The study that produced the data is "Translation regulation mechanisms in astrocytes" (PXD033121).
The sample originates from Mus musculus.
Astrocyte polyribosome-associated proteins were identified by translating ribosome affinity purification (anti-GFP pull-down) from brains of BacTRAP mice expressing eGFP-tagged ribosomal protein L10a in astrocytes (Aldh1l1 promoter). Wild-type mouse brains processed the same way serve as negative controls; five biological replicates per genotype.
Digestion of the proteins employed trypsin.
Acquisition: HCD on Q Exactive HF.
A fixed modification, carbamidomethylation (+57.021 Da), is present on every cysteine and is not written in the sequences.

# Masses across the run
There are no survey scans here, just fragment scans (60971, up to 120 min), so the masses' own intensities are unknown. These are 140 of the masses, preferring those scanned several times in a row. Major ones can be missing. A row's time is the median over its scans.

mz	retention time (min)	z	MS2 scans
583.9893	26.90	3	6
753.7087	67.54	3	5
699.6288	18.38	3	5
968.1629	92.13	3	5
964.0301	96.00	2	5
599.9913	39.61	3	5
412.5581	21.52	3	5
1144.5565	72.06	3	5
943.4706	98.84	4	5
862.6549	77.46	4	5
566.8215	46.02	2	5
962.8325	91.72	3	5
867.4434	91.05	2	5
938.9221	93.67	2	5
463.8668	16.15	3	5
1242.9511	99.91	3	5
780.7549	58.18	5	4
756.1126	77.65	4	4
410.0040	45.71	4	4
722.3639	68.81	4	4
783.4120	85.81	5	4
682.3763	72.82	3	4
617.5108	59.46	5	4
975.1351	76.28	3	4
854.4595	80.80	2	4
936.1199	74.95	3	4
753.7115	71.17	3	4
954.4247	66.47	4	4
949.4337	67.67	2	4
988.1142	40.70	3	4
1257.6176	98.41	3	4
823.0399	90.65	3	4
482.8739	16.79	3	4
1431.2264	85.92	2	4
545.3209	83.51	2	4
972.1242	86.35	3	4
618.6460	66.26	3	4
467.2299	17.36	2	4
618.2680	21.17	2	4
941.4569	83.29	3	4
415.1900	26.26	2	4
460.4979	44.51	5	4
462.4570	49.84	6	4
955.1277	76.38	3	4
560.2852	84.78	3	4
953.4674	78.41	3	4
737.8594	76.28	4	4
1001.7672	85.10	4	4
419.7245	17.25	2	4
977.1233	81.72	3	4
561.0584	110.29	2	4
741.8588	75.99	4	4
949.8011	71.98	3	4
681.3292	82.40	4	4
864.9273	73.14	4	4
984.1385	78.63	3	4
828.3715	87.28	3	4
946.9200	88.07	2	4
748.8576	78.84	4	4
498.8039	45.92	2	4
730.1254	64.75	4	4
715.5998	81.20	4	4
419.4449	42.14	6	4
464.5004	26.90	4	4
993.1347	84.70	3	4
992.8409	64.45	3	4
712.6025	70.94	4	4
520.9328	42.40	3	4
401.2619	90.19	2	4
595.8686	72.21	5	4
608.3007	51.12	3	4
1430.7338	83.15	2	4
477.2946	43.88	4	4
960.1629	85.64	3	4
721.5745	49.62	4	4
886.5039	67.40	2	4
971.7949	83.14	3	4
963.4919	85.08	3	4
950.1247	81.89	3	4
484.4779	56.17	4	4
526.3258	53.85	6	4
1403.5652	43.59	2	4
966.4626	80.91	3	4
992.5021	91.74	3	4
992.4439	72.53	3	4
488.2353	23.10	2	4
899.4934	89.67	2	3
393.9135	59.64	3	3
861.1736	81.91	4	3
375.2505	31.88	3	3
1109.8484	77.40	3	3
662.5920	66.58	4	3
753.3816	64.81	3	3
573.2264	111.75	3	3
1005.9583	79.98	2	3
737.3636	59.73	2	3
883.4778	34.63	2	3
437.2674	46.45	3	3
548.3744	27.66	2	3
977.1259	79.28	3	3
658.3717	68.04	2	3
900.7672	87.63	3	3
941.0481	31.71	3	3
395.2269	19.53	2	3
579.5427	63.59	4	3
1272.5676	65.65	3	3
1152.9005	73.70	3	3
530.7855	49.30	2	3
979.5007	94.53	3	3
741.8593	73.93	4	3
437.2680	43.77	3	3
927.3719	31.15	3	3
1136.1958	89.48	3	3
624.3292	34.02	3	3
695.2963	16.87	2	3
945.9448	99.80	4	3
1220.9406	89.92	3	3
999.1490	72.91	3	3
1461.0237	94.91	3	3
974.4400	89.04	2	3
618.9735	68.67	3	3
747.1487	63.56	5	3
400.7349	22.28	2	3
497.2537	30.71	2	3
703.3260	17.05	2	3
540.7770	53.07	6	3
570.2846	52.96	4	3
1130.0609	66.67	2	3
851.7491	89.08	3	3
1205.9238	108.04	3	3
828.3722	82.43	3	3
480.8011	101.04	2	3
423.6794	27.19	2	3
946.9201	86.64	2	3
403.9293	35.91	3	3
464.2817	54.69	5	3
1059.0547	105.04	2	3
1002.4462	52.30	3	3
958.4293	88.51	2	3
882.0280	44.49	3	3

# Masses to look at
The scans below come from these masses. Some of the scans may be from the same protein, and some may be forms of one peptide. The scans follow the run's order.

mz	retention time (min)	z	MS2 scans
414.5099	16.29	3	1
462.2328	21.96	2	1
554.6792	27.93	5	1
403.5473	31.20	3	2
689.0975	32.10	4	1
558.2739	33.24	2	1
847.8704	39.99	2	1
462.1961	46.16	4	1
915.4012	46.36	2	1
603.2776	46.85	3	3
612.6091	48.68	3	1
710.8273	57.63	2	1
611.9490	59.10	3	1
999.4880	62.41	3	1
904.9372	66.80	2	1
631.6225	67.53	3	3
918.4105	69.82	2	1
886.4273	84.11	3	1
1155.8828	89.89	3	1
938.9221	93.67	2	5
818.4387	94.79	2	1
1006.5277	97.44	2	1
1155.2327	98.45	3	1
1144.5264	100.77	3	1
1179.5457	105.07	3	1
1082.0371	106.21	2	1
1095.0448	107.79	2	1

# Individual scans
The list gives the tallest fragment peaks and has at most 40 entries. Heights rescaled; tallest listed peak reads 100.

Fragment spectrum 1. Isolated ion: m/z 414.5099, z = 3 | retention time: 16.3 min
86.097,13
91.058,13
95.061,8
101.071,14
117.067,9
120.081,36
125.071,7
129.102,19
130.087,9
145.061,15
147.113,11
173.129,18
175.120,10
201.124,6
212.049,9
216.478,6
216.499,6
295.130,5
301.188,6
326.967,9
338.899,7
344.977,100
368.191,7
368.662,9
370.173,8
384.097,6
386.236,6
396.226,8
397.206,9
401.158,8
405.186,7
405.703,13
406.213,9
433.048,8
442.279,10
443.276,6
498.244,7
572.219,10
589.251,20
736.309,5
Annotation: nothing assigned
Assignment: not identified

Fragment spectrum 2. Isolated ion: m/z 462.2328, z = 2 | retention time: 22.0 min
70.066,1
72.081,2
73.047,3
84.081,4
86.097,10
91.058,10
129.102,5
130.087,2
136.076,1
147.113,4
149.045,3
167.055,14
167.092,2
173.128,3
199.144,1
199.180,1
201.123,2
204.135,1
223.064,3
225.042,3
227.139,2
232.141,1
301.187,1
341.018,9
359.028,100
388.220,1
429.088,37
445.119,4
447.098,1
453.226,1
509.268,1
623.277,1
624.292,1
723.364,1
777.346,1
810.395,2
Annotation: 147.113 is y1 +K, 204.135 is y2 +G, 301.187 is y3 +P, 388.220 is y4 +S, 623.277 is b6, 777.346 is b8 +PG, 129.102 is y1-H2O, 130.087 is y1-NH3, 453.226 is precursor-H2O²⁺, 70.066 is Imm-P, 84.081 is Imm-K-NH3
Assignment: (+42.01)-TPASHSPGK (confidence 0.40); or another sequence or form (confidence 0.60)
From: Microtubule-associated tumor suppressor candidate 2 homolog (Mtus2, Q3UHD3), if the peptide is right

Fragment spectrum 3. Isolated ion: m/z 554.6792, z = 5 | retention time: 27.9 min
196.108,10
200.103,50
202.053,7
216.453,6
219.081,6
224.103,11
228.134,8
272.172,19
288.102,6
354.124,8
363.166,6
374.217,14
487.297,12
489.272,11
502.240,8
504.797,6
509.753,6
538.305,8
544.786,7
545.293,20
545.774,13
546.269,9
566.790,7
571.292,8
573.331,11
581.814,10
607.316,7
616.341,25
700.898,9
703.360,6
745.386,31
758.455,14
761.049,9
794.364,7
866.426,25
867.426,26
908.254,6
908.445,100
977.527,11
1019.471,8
Annotation: 573.331 is y5, 758.455 is y7 +GK, 504.797 is y9²⁺ +HI, 761.049 is y21³⁺, 228.134 is b3 +GVA, 794.364 is b23³⁺
Assignment: GVAM(+15.99)NPVEHPFGGGNH(+15.99)QHIGKPSTIR (confidence 0.10); or GVAM(+15.99)NPVEH(+15.99)PFGGGNHQHIGKPSTIR (confidence 0.10); or GVAM(+15.99)NPVEHP(+15.99)FGGGNHQHIGKPSTIR (confidence 0.05); or GVAM(+15.99)NP(+15.99)VEHPFGGGNHQHIGKPSTIR (confidence 0.05); or another sequence or form (confidence 0.70)
From: Large ribosomal subunit protein uL2 (Rpl8, P62918), if the peptide is right

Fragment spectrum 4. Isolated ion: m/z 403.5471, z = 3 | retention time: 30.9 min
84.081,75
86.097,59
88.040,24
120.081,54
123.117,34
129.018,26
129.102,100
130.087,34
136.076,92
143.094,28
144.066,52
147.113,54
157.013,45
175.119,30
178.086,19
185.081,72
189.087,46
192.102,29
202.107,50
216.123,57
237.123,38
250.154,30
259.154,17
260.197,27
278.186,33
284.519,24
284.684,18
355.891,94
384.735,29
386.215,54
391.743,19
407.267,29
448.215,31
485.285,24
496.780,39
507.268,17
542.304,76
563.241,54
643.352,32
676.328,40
Annotation: 147.113 is y1 +K, 260.197 is y2 +L, 407.267 is y3 +F, 496.780 is y8²⁺, 129.102 is y1-H2O, 130.087 is y1-NH3, 88.040 is a1, 189.087 is a2, 84.081 is Imm-K-NH3, 86.097 is Imm-L/I, 120.081 is Imm-F
Assignment: DTSRN(+0.98)QVFLK (confidence 0.50); or DTSRNQ(+0.98)VFLK (confidence 0.25); or another sequence or form (confidence 0.25)
From: Immunoglobulin heavy variable V8-12 (Ighv8-12, A0A0G2JDE1), if the peptide is right

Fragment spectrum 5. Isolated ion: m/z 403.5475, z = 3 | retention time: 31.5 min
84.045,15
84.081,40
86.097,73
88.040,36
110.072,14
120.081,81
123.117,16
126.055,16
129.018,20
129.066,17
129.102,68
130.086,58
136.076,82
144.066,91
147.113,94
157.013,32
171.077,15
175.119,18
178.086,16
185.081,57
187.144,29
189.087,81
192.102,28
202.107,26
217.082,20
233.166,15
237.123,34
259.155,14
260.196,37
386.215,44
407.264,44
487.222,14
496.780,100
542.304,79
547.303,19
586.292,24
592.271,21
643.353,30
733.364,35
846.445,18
Annotation: 147.113 is y1 +K, 260.196 is y2 +L, 407.264 is y3 +F, 496.780 is y8²⁺, 547.303 is y9²⁺ +T, 217.082 is b2 +DT, 129.102 is y1-H2O, 130.086 is y1-NH3, 88.040 is a1, 189.087 is a2, 487.222 is int. SRN(+0.98)Q, 84.045 is Imm-Q-NH3, 84.081 is Imm-K-NH3, 86.097 is Imm-L/I, 120.081 is Imm-F
Assignment: DTSRN(+0.98)QVFLK (confidence 0.60); or DTSRNQ(+0.98)VFLK (confidence 0.30)
From: Immunoglobulin heavy variable V8-12 (Ighv8-12, A0A0G2JDE1)

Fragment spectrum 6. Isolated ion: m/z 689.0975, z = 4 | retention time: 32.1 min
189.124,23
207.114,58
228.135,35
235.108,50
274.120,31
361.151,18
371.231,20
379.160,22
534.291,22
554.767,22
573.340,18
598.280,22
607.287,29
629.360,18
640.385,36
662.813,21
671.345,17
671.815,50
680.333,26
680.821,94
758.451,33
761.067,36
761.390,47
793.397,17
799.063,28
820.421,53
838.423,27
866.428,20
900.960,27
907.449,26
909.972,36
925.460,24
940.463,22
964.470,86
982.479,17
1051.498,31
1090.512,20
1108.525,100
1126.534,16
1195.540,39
Annotation: 573.340 is y5, 758.451 is y7 +GK, 909.972 is y17²⁺, 761.067 is y21³⁺, 799.063 is y22³⁺ +N, 866.428 is y24³⁺ +AM, 228.135 is b3 +GVA, 1195.540 is b11, 598.280 is b11²⁺, 900.960 is y17-H2O²⁺
Assignment: GVAMNPVEHP(+15.99)FGGGNHQHIGKPSTIR (confidence 0.10); or GVAMNPVEHPFGGGNH(+15.99)QHIGKPSTIR (confidence 0.10); or GVAMNPVEHPFGGGNHQH(+15.99)IGKPSTIR (confidence 0.10); or GVAM(+15.99)NPVEHPFGGGNHQHIGKPSTIR (confidence 0.05); or another sequence or form (confidence 0.65)
From: Large ribosomal subunit protein uL2 (Rpl8, P62918), if the peptide is right

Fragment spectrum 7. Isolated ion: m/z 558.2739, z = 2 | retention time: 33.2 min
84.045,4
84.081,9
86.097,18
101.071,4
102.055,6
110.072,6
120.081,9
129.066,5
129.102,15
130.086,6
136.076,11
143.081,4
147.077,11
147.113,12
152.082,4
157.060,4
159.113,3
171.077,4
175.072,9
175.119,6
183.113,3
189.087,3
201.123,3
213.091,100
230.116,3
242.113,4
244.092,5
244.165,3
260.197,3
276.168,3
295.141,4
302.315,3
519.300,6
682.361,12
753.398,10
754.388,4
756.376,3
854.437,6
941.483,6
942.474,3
Annotation: 147.113 is y1 +K, 260.197 is y2 +L, 519.300 is y4 +MQ, 682.361 is y5 +Y, 753.398 is y6 +A, 854.437 is y7 +T, 941.483 is y8 +S, 175.072 is b2 +SS, 129.102 is y1-H2O, 130.086 is y1-NH3, 157.060 is b2-H2O, 244.092 is b3-H2O, 147.077 is a2, 84.045 is Imm-Q-NH3, 84.081 is Imm-K-NH3, 86.097 is Imm-L/I, 101.071 is Imm-Q, 136.076 is Imm-Y
Assignment: SSSTAYMQLK (confidence 0.99)
From: Immunoglobulin heavy variable V1-42 (Ighv1-42, A0A0A6YY38)

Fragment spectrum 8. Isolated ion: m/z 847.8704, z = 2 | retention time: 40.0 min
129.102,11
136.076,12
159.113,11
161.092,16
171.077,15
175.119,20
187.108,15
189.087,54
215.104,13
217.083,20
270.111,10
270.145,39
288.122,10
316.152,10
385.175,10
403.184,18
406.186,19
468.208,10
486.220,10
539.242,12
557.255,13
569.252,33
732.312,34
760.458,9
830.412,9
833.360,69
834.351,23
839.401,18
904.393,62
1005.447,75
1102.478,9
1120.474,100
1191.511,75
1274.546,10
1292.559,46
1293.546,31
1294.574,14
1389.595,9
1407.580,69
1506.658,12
Annotation: 175.119 is y1 +R, 406.186 is y3 +CA, 569.252 is y4 +Y, 732.312 is y5 +Y, 833.360 is y6 +T, 904.393 is y7 +A, 1005.447 is y8 +T, 1120.474 is y9 +D, 1191.511 is y10 +A, 1292.559 is y11 +T, 1407.580 is y12 +D, 1506.658 is y13 +V, 189.087 is b2 +TS, 403.184 is b4 +VD, 1102.478 is y9-H2O, 1274.546 is y11-H2O, 171.077 is b2-H2O, 270.145 is b3-H2O, 385.175 is b4-H2O, 486.220 is b5-H2O, 557.255 is b6-H2O, 161.092 is a2, 159.113 is int. SV-CO, 187.108 is int. SV, 215.104 is int. VD, 217.083 is int. DT, 270.111 is int. DTA-H2O, 288.122 is int. DTA, 316.152 is int. VDT, 136.076 is Imm-Y
Assignment: TSVDTADTATYYCAR (confidence 0.99)
From: Immunoglobulin heavy variable V8-12 (Ighv8-12, A0A0G2JDE1)

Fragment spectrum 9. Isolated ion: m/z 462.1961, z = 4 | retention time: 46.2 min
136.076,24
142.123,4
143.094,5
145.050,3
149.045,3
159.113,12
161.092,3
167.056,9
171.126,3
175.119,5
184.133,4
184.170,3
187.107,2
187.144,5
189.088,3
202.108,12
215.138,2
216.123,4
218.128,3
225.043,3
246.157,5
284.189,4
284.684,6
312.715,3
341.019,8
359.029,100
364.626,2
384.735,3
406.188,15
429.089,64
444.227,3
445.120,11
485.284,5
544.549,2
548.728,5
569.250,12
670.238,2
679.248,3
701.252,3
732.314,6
Annotation: 175.119 is y1 +R, 246.157 is y2 +A, 406.188 is y3 +C, 569.250 is y4 +Y, 732.314 is y5 +Y, 215.138 is b2 +IT, 187.144 is a2, 136.076 is Imm-Y
Assignment: ITSVDTADTATYYCAR, carrying a calcium ion in place of two protons (+37.947 Da) at an undetermined site (confidence 0.40); or another sequence or form (confidence 0.60)
From: Immunoglobulin heavy variable V8-12 (Ighv8-12, A0A0G2JDE1), if the peptide is right

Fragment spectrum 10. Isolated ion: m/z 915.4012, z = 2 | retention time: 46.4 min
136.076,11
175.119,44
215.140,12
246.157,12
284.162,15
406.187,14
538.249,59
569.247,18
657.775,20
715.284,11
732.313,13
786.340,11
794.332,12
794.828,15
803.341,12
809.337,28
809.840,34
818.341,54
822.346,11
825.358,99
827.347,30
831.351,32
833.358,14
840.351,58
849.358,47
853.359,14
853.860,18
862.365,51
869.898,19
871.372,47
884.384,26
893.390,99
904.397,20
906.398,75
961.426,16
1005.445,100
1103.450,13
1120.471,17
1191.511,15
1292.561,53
Relative to scan 8, this peptide measures about 135.06 Da heavier. The peaks in common include that scan's y4, y5, y6, y7, y8, y9, y10 and y11. Shifted by that mass: that scan's b4 to 538.249 (b5 here).
Annotation: 175.119 is y1 +R, 246.157 is y2 +A, 406.187 is y3 +C, 569.247 is y4 +Y, 732.313 is y5 +Y, 833.358 is y6 +T, 904.397 is y7 +A, 1005.445 is y8 +T, 1120.471 is y9 +D, 1191.511 is y10 +A, 1292.561 is y11 +T, 715.284 is y12²⁺ +D(+21.98), 215.140 is b2 +IT, 538.249 is b5 +SVD(+21.98), 825.358 is b8 +TAD, 1103.450 is y9-NH3, 284.162 is b3-H2O, 906.398 is precursor-H2O²⁺, 136.076 is Imm-Y
Assignment: ITSVDTADTATYYCAR plus a sodium ion in place of a proton (+21.982 Da), site not determined (confidence 0.90)
From: Immunoglobulin heavy variable V8-12 (Ighv8-12, A0A0G2JDE1)

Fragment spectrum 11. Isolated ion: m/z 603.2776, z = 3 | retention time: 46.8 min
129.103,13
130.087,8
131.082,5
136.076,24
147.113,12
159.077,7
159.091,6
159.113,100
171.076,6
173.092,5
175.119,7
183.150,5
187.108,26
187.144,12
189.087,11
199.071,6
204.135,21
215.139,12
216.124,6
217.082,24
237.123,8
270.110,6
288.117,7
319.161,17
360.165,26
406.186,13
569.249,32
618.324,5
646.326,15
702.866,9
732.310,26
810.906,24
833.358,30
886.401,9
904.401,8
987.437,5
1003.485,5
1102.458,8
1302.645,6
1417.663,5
Compared with scan 10, the neutral mass is about 21.98 Da lighter. Recurring here: that scan's b2, y1, y3, y4, y5, y6 and y7.
Annotation: 175.119 is y1 +R, 406.186 is y3 +CA, 569.249 is y4 +Y, 732.310 is y5 +Y, 833.358 is y6 +T, 904.401 is y7 +A, 215.139 is b2 +IT, 987.437 is y8-H2O, 1102.458 is y9-H2O, 886.401 is b9-H2O, 187.144 is a2, 270.110 is int. DTA-H2O, 288.117 is int. DTA, 136.076 is Imm-Y
Assignment: ITSVDTADTATYYCAR (confidence 0.90)
From: Immunoglobulin heavy variable V8-12 (Ighv8-12, A0A0G2JDE1)

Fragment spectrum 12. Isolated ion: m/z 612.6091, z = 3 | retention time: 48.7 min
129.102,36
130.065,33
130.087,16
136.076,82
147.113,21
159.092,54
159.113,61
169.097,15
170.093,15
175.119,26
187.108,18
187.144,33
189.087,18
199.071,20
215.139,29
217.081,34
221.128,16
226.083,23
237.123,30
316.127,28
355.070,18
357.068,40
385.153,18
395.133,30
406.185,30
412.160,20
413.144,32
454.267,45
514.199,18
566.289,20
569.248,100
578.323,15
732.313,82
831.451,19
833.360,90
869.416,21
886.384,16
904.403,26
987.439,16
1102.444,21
Annotation: 175.119 is y1 +R, 406.185 is y3 +CA, 569.248 is y4 +Y, 732.313 is y5 +Y, 833.360 is y6 +T, 904.403 is y7 +A, 215.139 is b2 +IT, 886.384 is y7-H2O, 987.439 is y8-H2O, 187.144 is a2, 189.087 is int. TS(+27.99)-CO, 199.071 is int. TS(+27.99)-H2O, 217.081 is int. TS(+27.99), 136.076 is Imm-Y
Assignment: ITS(+27.99)VDTADTATYYCAR (confidence 0.15); or ITSVDT(+27.99)ADTATYYCAR (confidence 0.10); or ITSVDTADT(+27.99)ATYYCAR (confidence 0.10); or another sequence or form (confidence 0.65)
From: Immunoglobulin heavy variable V8-12 (Ighv8-12, A0A0G2JDE1), if the peptide is right

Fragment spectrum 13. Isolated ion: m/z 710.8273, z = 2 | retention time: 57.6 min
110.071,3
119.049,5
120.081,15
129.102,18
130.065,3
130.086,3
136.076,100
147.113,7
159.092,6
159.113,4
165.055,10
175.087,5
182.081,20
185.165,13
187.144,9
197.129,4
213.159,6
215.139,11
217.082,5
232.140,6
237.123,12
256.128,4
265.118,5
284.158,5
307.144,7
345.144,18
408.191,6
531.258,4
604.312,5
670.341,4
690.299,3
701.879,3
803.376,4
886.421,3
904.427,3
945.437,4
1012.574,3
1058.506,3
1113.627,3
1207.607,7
Relative to scan 11, the neutral mass is about 387.17 Da lighter. Shared peaks include scan 11's b2. Shifted by that mass: that scan's y4 to 182.081 (y1 here), y5 to 345.144 (y2 here).
Annotation: 182.081 is y1 +Y, 345.144 is y2 +Y, 215.139 is b2 +IT, 803.376 is b8, 904.427 is b9 +T, 197.129 is b2-H2O, 284.158 is b3-H2O, 670.341 is b7-H2O, 886.421 is b9-H2O, 1058.506 is b11-H2O, 187.144 is a2, 217.082 is int. DT, 237.123 is int. TY-CO, 265.118 is int. TY, 136.076 is Imm-Y
Assignment: ITSVDTADTATYY (confidence 0.90)
From: Immunoglobulin heavy variable V8-12 (Ighv8-12, A0A0G2JDE1)

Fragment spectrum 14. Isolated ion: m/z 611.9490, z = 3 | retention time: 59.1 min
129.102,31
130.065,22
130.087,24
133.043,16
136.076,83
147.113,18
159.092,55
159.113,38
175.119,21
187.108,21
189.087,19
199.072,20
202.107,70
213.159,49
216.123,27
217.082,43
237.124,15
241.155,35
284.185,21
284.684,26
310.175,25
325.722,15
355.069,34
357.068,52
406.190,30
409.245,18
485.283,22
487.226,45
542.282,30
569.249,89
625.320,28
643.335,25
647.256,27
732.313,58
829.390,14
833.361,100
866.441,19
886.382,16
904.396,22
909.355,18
Relative to scan 11, the neutral mass is about 26.01 Da heavier. Recurring here: scan 11's y1, y3, y4, y5, y6 and y7. Moved by the same mass: scan 11's b2 to 241.155.
Annotation: 175.119 is y1 +R, 406.190 is y3 +CA, 569.249 is y4 +Y, 732.313 is y5 +Y, 833.361 is y6 +T, 904.396 is y7 +A, 241.155 is b2 +(+26.02)-IT, 542.282 is b5 +SVD, 643.335 is b6 +T, 829.390 is b8 +AD, 886.382 is y7-H2O, 310.175 is b3-H2O, 409.245 is b4-H2O, 625.320 is b6-H2O, 213.159 is a2, 159.113 is int. SV-CO, 187.108 is int. SV, 189.087 is int. TS, 199.072 is int. DT-H2O, 217.082 is int. DT, 133.043 is Imm-C(cam), 136.076 is Imm-Y
Assignment: (+26.02)-ITSVDTADTATYYCAR (confidence 0.85); or another sequence or form (confidence 0.15)
From: Immunoglobulin heavy variable V8-12 (Ighv8-12, A0A0G2JDE1)

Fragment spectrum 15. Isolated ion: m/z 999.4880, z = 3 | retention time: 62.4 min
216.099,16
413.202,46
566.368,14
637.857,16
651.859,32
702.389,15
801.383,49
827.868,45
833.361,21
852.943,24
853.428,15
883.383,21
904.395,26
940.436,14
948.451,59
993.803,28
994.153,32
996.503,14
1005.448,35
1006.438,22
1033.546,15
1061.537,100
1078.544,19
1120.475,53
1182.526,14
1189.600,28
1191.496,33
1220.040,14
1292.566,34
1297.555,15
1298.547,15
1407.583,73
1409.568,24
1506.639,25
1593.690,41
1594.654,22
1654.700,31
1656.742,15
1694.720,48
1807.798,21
Compared with scan 8, the neutral mass is about 1301.72 Da heavier. The peaks in common include scan 8's y6, y7, y8, y9, y10, y11, y12 and y13.
Annotation: 833.361 is y6, 904.395 is y7 +A, 1005.448 is y8 +T, 1120.475 is y9 +D, 1191.496 is y10 +A, 1292.566 is y11 +T, 1407.583 is y12 +D, 1506.639 is y13 +V, 1593.690 is y14 +S, 1694.720 is y15 +T, 1807.798 is y16 +I, 801.383 is b7, 948.451 is b8 +F, 1061.537 is b9 +L, 651.859 is b11²⁺ +KI, 702.389 is b12²⁺ +T, 852.943 is b15²⁺ +SVD, 996.503 is b18²⁺ +TAD, 1033.546 is a9, 993.803 is precursor-NH3³⁺
Assignment: DTSRNQVFLKITSVDTADTATYYCAR (confidence 0.99)
From: Immunoglobulin heavy variable V8-12 (Ighv8-12, A0A0G2JDE1)

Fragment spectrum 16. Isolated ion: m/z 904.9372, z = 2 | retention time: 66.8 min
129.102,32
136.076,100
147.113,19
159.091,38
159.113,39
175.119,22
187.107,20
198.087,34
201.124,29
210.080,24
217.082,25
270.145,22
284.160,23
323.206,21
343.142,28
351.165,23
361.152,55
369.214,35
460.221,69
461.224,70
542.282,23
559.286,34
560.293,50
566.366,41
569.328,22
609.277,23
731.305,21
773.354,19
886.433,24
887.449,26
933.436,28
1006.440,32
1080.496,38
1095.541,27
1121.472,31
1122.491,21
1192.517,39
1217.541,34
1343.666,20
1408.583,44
Annotation: 147.113 is y1 +K, 569.328 is y4 +HWV, 1095.541 is y8, 1343.666 is y10 +FT, 129.102 is y1-H2O, 198.087 is b3-H2O, 361.152 is b4-H2O, 773.354 is b13-H2O²⁺, 136.076 is Imm-Y, 159.091 is Imm-W
Assignment: ASGYSFTSYYIHWVK (confidence 0.90)
From: Immunoglobulin heavy variable 1-66 (Ighv1-66, A0A075B5X5)

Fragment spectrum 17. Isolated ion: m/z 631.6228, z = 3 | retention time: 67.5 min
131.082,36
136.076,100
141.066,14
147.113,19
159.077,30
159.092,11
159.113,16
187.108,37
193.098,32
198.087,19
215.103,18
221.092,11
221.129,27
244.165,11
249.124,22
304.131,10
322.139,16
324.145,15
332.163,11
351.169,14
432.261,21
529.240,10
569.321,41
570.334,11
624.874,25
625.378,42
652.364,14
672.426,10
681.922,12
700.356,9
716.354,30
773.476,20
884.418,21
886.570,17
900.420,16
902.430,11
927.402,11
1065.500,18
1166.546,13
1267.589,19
Annotation: 147.113 is y1 +K, 432.261 is y3 +WV, 569.321 is y4 +H, 716.354 is y5 +M(+15.99), 902.430 is y6 +W, 1065.500 is y7 +Y, 159.077 is b2 +AS, 141.066 is b2-H2O, 198.087 is b3-H2O, 131.082 is a2, 193.098 is int. GY-CO, 221.092 is int. GY, 221.129 is int. FT-CO, 249.124 is int. FT, 324.145 is int. HW, 136.076 is Imm-Y, 159.092 is Imm-W
Assignment: ASGYSFTNYWM(+15.99)HWVK (confidence 0.55); or ASGYTFTDYWMHWVK with an M+1 precursor (confidence 0.35)
From: IgG1 heavy chain VDJ region (X5J5F7), if the peptide is right

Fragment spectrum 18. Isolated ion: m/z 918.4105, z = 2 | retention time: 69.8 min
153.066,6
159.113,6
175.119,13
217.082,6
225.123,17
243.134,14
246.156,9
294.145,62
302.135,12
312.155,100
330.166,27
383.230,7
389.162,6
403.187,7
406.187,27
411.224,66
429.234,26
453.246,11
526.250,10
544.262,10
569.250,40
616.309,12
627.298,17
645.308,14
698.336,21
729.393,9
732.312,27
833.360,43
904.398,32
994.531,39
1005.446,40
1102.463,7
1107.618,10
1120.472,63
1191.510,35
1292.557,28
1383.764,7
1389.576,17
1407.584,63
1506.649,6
Relative to scan 11, the neutral mass is about 28.00 Da heavier. Recurring here: that scan's y1, y3, y4, y5, y6 and y7. Moved by the same mass: scan 11's b2 to 243.134.
Annotation: 175.119 is y1 +R, 246.156 is y2 +A, 406.187 is y3 +C, 569.250 is y4 +Y, 732.312 is y5 +Y, 833.360 is y6 +T, 904.398 is y7 +A, 1005.446 is y8 +T, 1120.472 is y9 +D, 1191.510 is y10 +A, 1292.557 is y11 +T, 1407.584 is y12 +D, 1506.649 is y13 +V, 243.134 is b2 +(+27.99)-IT, 330.166 is b3 +S, 429.234 is b4 +V, 544.262 is b5 +D, 645.308 is b6 +T, 389.162 is y3-NH3, 1102.463 is y9-H2O, 1389.576 is y12-H2O, 225.123 is b2-H2O, 312.155 is b3-H2O, 411.224 is b4-H2O, 526.250 is b5-H2O, 627.298 is b6-H2O, 698.336 is b7-H2O, 217.082 is int. DT, 302.135 is int. SVD
Assignment: (+27.99)-ITSVDTADTATYYCAR (confidence 0.85); or IT(+27.99)SVDTADTATYYCAR (confidence 0.05)
From: Immunoglobulin heavy variable V8-12 (Ighv8-12, A0A0G2JDE1)

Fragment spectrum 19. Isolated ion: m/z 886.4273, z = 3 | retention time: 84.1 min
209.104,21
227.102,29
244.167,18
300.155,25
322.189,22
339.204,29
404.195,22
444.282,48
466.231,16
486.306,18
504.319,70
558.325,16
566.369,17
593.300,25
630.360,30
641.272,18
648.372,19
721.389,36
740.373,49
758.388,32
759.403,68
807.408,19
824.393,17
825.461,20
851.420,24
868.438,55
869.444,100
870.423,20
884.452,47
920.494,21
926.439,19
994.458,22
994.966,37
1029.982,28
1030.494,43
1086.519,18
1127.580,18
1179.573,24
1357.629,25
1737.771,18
Annotation: 444.282 is y4, 558.325 is y5 +N, 721.389 is y6 +Y, 1737.771 is y13, 994.458 is y15²⁺ +HI, 1029.982 is y16²⁺ +A, 1086.519 is y17²⁺ +L, 1179.573 is y18²⁺ +W, 300.155 is b3 +GLE, 807.408 is b7, 920.494 is b8 +I, 322.189 is int. LAH, 994.966 is y15²⁺ 13C
Assignment: GLEWLAHIYWDDDKRYNPSLK with a potassium ion in place of a proton (+37.956 Da); the site is not settled (confidence 0.40); or another sequence or form (confidence 0.60)
From: Immunoglobulin heavy variable V8-12 (Ighv8-12, A0A0G2JDE1), if the peptide is right

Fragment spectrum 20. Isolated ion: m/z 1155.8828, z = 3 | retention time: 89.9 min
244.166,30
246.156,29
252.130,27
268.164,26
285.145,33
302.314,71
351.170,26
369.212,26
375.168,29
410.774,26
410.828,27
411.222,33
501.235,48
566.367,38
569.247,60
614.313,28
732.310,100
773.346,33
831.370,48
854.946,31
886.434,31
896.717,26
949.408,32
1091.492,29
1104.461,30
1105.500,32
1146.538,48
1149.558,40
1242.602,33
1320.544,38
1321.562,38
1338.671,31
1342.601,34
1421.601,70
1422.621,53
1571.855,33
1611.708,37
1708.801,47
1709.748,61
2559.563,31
Annotation: 246.156 is y2 +AR, 569.247 is y4 +YC, 732.310 is y5 +Y, 831.370 is y6 +V, 1104.461 is y9 +DSA, 1320.544 is y11 +SE, 1421.601 is y12 +T, 268.164 is b3-H2O, 369.212 is b4-H2O, 886.434 is b9-NH3
Assignment: ATLTVDKSSSTAHM(+15.99)ELRSLTSEDSAVYYCAR (confidence 0.60); or another sequence or form (confidence 0.40)
From: Immunoglobulin heavy variable V1-20 (Ighv1-20, A0A0A6YX66), if the peptide is right

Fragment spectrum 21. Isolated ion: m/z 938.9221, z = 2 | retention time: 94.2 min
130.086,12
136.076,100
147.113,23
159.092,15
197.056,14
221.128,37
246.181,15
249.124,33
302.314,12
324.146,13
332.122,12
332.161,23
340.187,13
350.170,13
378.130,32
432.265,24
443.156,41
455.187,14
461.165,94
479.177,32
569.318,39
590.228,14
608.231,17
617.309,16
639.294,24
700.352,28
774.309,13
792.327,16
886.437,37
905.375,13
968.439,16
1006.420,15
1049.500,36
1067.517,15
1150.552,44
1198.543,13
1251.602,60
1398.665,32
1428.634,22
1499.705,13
Annotation: 147.113 is y1 +K, 246.181 is y2 +V, 432.265 is y3 +W, 569.318 is y4 +H, 700.352 is y5 +M, 886.437 is y6 +W, 1049.500 is y7 +Y, 130.086 is y1-NH3, 455.187 is int. WMH, 136.076 is Imm-Y, 159.092 is Imm-W
Assignment: ASGYSFTNYWMHWVK (confidence 0.90)
From: IgG1 heavy chain VDJ region (X5J5F7)

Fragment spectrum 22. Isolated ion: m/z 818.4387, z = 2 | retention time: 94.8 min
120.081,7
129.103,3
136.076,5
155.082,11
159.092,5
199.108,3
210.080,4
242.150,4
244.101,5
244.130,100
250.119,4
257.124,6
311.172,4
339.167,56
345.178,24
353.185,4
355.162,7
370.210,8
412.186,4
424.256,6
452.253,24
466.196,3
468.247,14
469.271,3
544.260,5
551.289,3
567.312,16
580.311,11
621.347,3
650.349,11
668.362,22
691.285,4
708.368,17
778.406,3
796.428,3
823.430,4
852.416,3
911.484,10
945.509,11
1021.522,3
Annotation: nothing assigned
Assignment: unidentified

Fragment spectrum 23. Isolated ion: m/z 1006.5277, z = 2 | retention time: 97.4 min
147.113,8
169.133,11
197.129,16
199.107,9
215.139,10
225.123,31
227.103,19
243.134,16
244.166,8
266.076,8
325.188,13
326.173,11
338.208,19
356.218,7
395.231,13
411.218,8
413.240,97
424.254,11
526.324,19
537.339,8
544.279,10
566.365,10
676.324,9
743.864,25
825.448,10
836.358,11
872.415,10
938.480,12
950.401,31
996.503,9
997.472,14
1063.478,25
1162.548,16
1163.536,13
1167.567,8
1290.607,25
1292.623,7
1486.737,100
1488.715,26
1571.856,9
Annotation: 147.113 is y1 +K, 676.324 is y7, 836.358 is y8 +C, 950.401 is y9 +N, 1063.478 is y10 +I, 1162.548 is y11 +V, 1290.607 is y13 +GA, 1486.737 is y15 +PV, 743.864 is y15²⁺, 243.134 is b2 +(+42.01)-IS, 356.218 is b3 +L, 413.240 is b4 +G, 526.324 is b5 +L, 225.123 is b2-H2O, 338.208 is b3-H2O, 395.231 is b4-H2O, 215.139 is a2, 169.133 is int. PV-CO, 197.129 is int. PV, 325.188 is int. PVGA, 424.254 is int. PVGAV, 537.339 is int. PVGAVI
Assignment: (+42.01)-ISLGLPVGAVINCADNTGAK (confidence 0.85); or another sequence or form (confidence 0.15)
From: Large ribosomal subunit protein uL14 (Rpl23, P62830)

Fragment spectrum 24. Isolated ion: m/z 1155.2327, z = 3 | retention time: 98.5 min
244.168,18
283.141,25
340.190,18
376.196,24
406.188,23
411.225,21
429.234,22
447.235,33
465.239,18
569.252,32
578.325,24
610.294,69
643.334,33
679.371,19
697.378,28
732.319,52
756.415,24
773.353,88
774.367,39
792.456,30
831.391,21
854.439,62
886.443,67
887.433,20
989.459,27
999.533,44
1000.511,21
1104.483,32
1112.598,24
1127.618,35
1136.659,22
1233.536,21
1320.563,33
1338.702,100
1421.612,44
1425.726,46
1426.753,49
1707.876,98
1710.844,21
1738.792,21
Annotation: 406.188 is y3 +CAR, 569.252 is y4 +Y, 732.319 is y5 +Y, 831.391 is y6 +V, 989.459 is y8 +SA, 1104.483 is y9 +D, 1233.536 is y10 +E, 1320.563 is y11 +S, 1421.612 is y12 +T, 886.443 is b9-NH3
Assignment: ATLTVDKSSSTAYM(+15.99)QLKSLTSEDSAVYYCAR with an M+1 precursor (confidence 0.85); or another sequence or form (confidence 0.15)
From: Immunoglobulin heavy variable V1-42 (Ighv1-42, A0A0A6YY38)

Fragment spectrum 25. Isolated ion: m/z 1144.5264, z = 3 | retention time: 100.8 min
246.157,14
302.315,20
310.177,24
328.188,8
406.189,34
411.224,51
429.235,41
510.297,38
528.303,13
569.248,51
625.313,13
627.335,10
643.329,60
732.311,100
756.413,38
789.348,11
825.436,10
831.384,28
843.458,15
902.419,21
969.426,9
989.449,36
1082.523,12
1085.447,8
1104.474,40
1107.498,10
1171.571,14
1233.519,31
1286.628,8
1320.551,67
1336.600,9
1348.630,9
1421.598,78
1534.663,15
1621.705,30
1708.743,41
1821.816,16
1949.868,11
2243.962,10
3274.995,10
Annotation: 246.157 is y2 +AR, 406.189 is y3 +C, 569.248 is y4 +Y, 732.311 is y5 +Y, 831.384 is y6 +V, 902.419 is y7 +A, 989.449 is y8 +S, 1104.474 is y9 +D, 1233.519 is y10 +E, 1320.551 is y11 +S, 1421.598 is y12 +T, 328.188 is b3 +(+42.01)-ATL, 429.235 is b4 +T, 528.303 is b5 +V, 643.329 is b6 +D, 310.177 is b3-H2O, 411.224 is b4-H2O, 510.297 is b5-H2O, 625.313 is b6-H2O
Assignment: (+42.01)-ATLTVDKSSSTAYMQLSSPTSEDSAVYYCAR (confidence 0.90)
From: IgG1 heavy chain VDJ region (X5J5F7)

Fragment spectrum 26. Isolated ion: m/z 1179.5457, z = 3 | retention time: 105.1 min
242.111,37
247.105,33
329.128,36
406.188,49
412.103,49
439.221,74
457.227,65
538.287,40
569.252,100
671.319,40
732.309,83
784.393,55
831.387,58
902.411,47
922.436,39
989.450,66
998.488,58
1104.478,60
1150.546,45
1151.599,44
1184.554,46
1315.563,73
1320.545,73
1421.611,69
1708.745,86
Annotation: 406.188 is y3 +CAR, 569.252 is y4 +Y, 732.309 is y5 +Y, 831.387 is y6 +V, 902.411 is y7 +A, 989.450 is y8 +S, 1104.478 is y9 +D, 1320.545 is y11 +SE, 1421.611 is y12 +T, 1708.745 is y15 +SSL
Assignment: GKATLTADTSSSTAYMQLSSLTSEDSAVYYCAR with an M+1 precursor (confidence 0.75); or GKATLTANTSSSTAYMELSSLTSEDSAVYYCAR with an M+1 precursor (confidence 0.15)
From: Immunoglobulin heavy variable 1-66 (Ighv1-66, A0A075B5X5), if the peptide is right

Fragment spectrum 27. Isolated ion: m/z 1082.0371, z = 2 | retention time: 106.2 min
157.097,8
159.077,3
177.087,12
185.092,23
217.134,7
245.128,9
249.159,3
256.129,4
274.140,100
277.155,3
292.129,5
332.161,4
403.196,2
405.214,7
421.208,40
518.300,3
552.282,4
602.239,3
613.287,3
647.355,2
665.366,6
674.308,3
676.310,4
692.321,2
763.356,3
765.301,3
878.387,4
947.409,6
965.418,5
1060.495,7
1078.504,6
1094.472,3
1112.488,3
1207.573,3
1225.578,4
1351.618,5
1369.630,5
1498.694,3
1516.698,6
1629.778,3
Annotation: 177.087 is y2 +SA, 274.140 is y3 +P, 421.208 is y4 +F, 277.155 is b2 +IY, 405.214 is b3 +Q, 692.321 is b6 +GTE, 763.356 is b7 +A, 878.387 is b8 +D, 965.418 is b9 +S, 1078.504 is b10 +I, 1225.578 is b11 +F, 1369.630 is b13 +SG, 1516.698 is b14 +F, 1629.778 is b15 +L, 159.077 is y2-H2O, 256.129 is y3-H2O, 403.196 is y4-H2O, 674.308 is b6-H2O, 947.409 is b9-H2O, 1060.495 is b10-H2O, 1207.573 is b11-H2O, 1351.618 is b13-H2O, 1498.694 is b14-H2O, 249.159 is a2, 157.097 is int. PS-CO, 185.092 is int. PS, 217.134 is int. FP-CO, 245.128 is int. FP, 292.129 is int. YQ, 332.161 is int. FPS
Assignment: IYQGTEADSIFSGFLIFPSA (confidence 0.99)
From: Complement C1q subcomponent subunit A (C1qa, P98086)

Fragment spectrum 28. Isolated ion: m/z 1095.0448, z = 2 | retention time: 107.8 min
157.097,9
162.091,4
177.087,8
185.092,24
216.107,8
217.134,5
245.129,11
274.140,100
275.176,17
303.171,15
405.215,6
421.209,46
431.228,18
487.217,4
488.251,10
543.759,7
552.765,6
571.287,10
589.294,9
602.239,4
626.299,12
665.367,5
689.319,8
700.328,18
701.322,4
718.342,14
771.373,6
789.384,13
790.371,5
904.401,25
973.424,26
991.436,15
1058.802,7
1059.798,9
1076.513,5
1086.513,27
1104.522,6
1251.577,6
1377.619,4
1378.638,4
Against scan 27, the neutral mass is about 26.02 Da heavier. Shared peaks include that scan's y2, y3 and y4. Moved by the same mass: scan 27's b2 to 303.171, b3 to 431.228, b6 to 718.342, b7 to 789.384, b8 to 904.401.
Annotation: 177.087 is y2 +SA, 274.140 is y3 +P, 421.209 is y4 +F, 303.171 is b2 +(+26.02)-IY, 431.228 is b3 +Q, 488.251 is b4 +G, 589.294 is b5 +T, 718.342 is b6 +E, 789.384 is b7 +A, 904.401 is b8 +D, 991.436 is b9 +S, 1104.522 is b10 +I, 571.287 is b5-H2O, 700.328 is b6-H2O, 701.322 is b6-NH3, 771.373 is b7-H2O, 973.424 is b9-H2O, 275.176 is a2, 157.097 is int. PS-CO, 185.092 is int. PS, 217.134 is int. FP-CO, 245.129 is int. FP, 405.215 is int. IFSG
Assignment: (+26.02)-IYQGTEADSIFSGFLIFPSA (confidence 0.85); or another sequence or form (confidence 0.15)
From: Complement C1q subcomponent subunit A (C1qa, P98086)

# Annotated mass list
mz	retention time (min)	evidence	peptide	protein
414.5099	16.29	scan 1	unknown	-
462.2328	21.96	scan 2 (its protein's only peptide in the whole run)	(+42.01)-TPASHSPGK (only a guess)	Mtus2, if the peptide is right (rests on one peptide)
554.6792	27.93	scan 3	GVAM(+15.99)NPVEHPFGGGNH(+15.99)QHIGKPSTIR (only a guess)	Rpl8, if the peptide is right
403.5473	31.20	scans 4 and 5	DTSRN(+0.98)QVFLK (site uncertain)	Ighv8-12
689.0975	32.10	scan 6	GVAMNPVEHP(+15.99)FGGGNHQHIGKPSTIR (only a guess)	Rpl8, if the peptide is right
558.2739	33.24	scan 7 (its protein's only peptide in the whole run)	SSSTAYMQLK	Ighv1-42 (rests on one peptide)
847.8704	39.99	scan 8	TSVDTADTATYYCAR	Ighv8-12
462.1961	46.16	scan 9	ITSVDTADTATYYCAR + a calcium ion in place of two protons (+37.947 Da) (site open) (only a guess)	Ighv8-12, if the peptide is right
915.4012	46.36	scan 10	ITSVDTADTATYYCAR plus a sodium ion in place of a proton (+21.982 Da), site not determined	Ighv8-12
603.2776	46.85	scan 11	ITSVDTADTATYYCAR	Ighv8-12
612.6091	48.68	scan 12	ITS(+27.99)VDTADTATYYCAR (only a guess)	Ighv8-12, if the peptide is right
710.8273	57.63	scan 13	ITSVDTADTATYY	Ighv8-12
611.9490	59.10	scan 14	(+26.02)-ITSVDTADTATYYCAR	Ighv8-12
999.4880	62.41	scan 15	DTSRNQVFLKITSVDTADTATYYCAR	Ighv8-12
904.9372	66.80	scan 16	ASGYSFTSYYIHWVK	Ighv1-66
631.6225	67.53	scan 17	ASGYSFTNYWM(+15.99)HWVK (uncertain)	IgG1 heavy chain VDJ region (X5J5F7), if the peptide is right
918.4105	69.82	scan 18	(+27.99)-ITSVDTADTATYYCAR (site uncertain)	Ighv8-12
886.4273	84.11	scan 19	GLEWLAHIYWDDDKRYNPSLK with a potassium ion in place of a proton (+37.956 Da) (unlocalised) (only a guess)	Ighv8-12, if the peptide is right
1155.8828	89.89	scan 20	ATLTVDKSSSTAHM(+15.99)ELRSLTSEDSAVYYCAR (uncertain)	Ighv1-20, if the peptide is right
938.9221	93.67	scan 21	ASGYSFTNYWMHWVK	IgG1 heavy chain VDJ region (X5J5F7)
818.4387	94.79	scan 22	unknown	-
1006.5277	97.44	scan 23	(+42.01)-ISLGLPVGAVINCADNTGAK	Rpl23
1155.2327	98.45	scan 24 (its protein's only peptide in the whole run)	ATLTVDKSSSTAYM(+15.99)QLKSLTSEDSAVYYCAR with an M+1 precursor	Ighv1-42 (rests on one peptide)
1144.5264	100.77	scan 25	(+42.01)-ATLTVDKSSSTAYMQLSSPTSEDSAVYYCAR	IgG1 heavy chain VDJ region (X5J5F7)
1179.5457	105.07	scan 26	GKATLTADTSSSTAYMQLSSLTSEDSAVYYCAR with an M+1 precursor (uncertain)	Ighv1-66, if the peptide is right
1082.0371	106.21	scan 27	IYQGTEADSIFSGFLIFPSA	C1qa
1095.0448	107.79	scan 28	(+26.02)-IYQGTEADSIFSGFLIFPSA	C1qa

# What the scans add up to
- Scans 5, 8, 10, 11, 13, 14, 15 and 18: 5 peptides of Immunoglobulin heavy variable V8-12 (Ighv8-12, A0A0G2JDE1). These scans cover residues 93-118 of its 119 residues. Scans 4, 9, 12 and 19 may belong here too.
- Scans 7 and 24: 2 peptides of Immunoglobulin heavy variable V1-42 (Ighv1-42, A0A0A6YY38). These scans cover residues 87-117 of its 117 residues.
- Scans 21 and 25: 2 peptides of IgG1 heavy chain VDJ region (X5J5F7). These scans cover residues 16-30 and 60-90 of its 115 residues. Scan 17 may belong here too.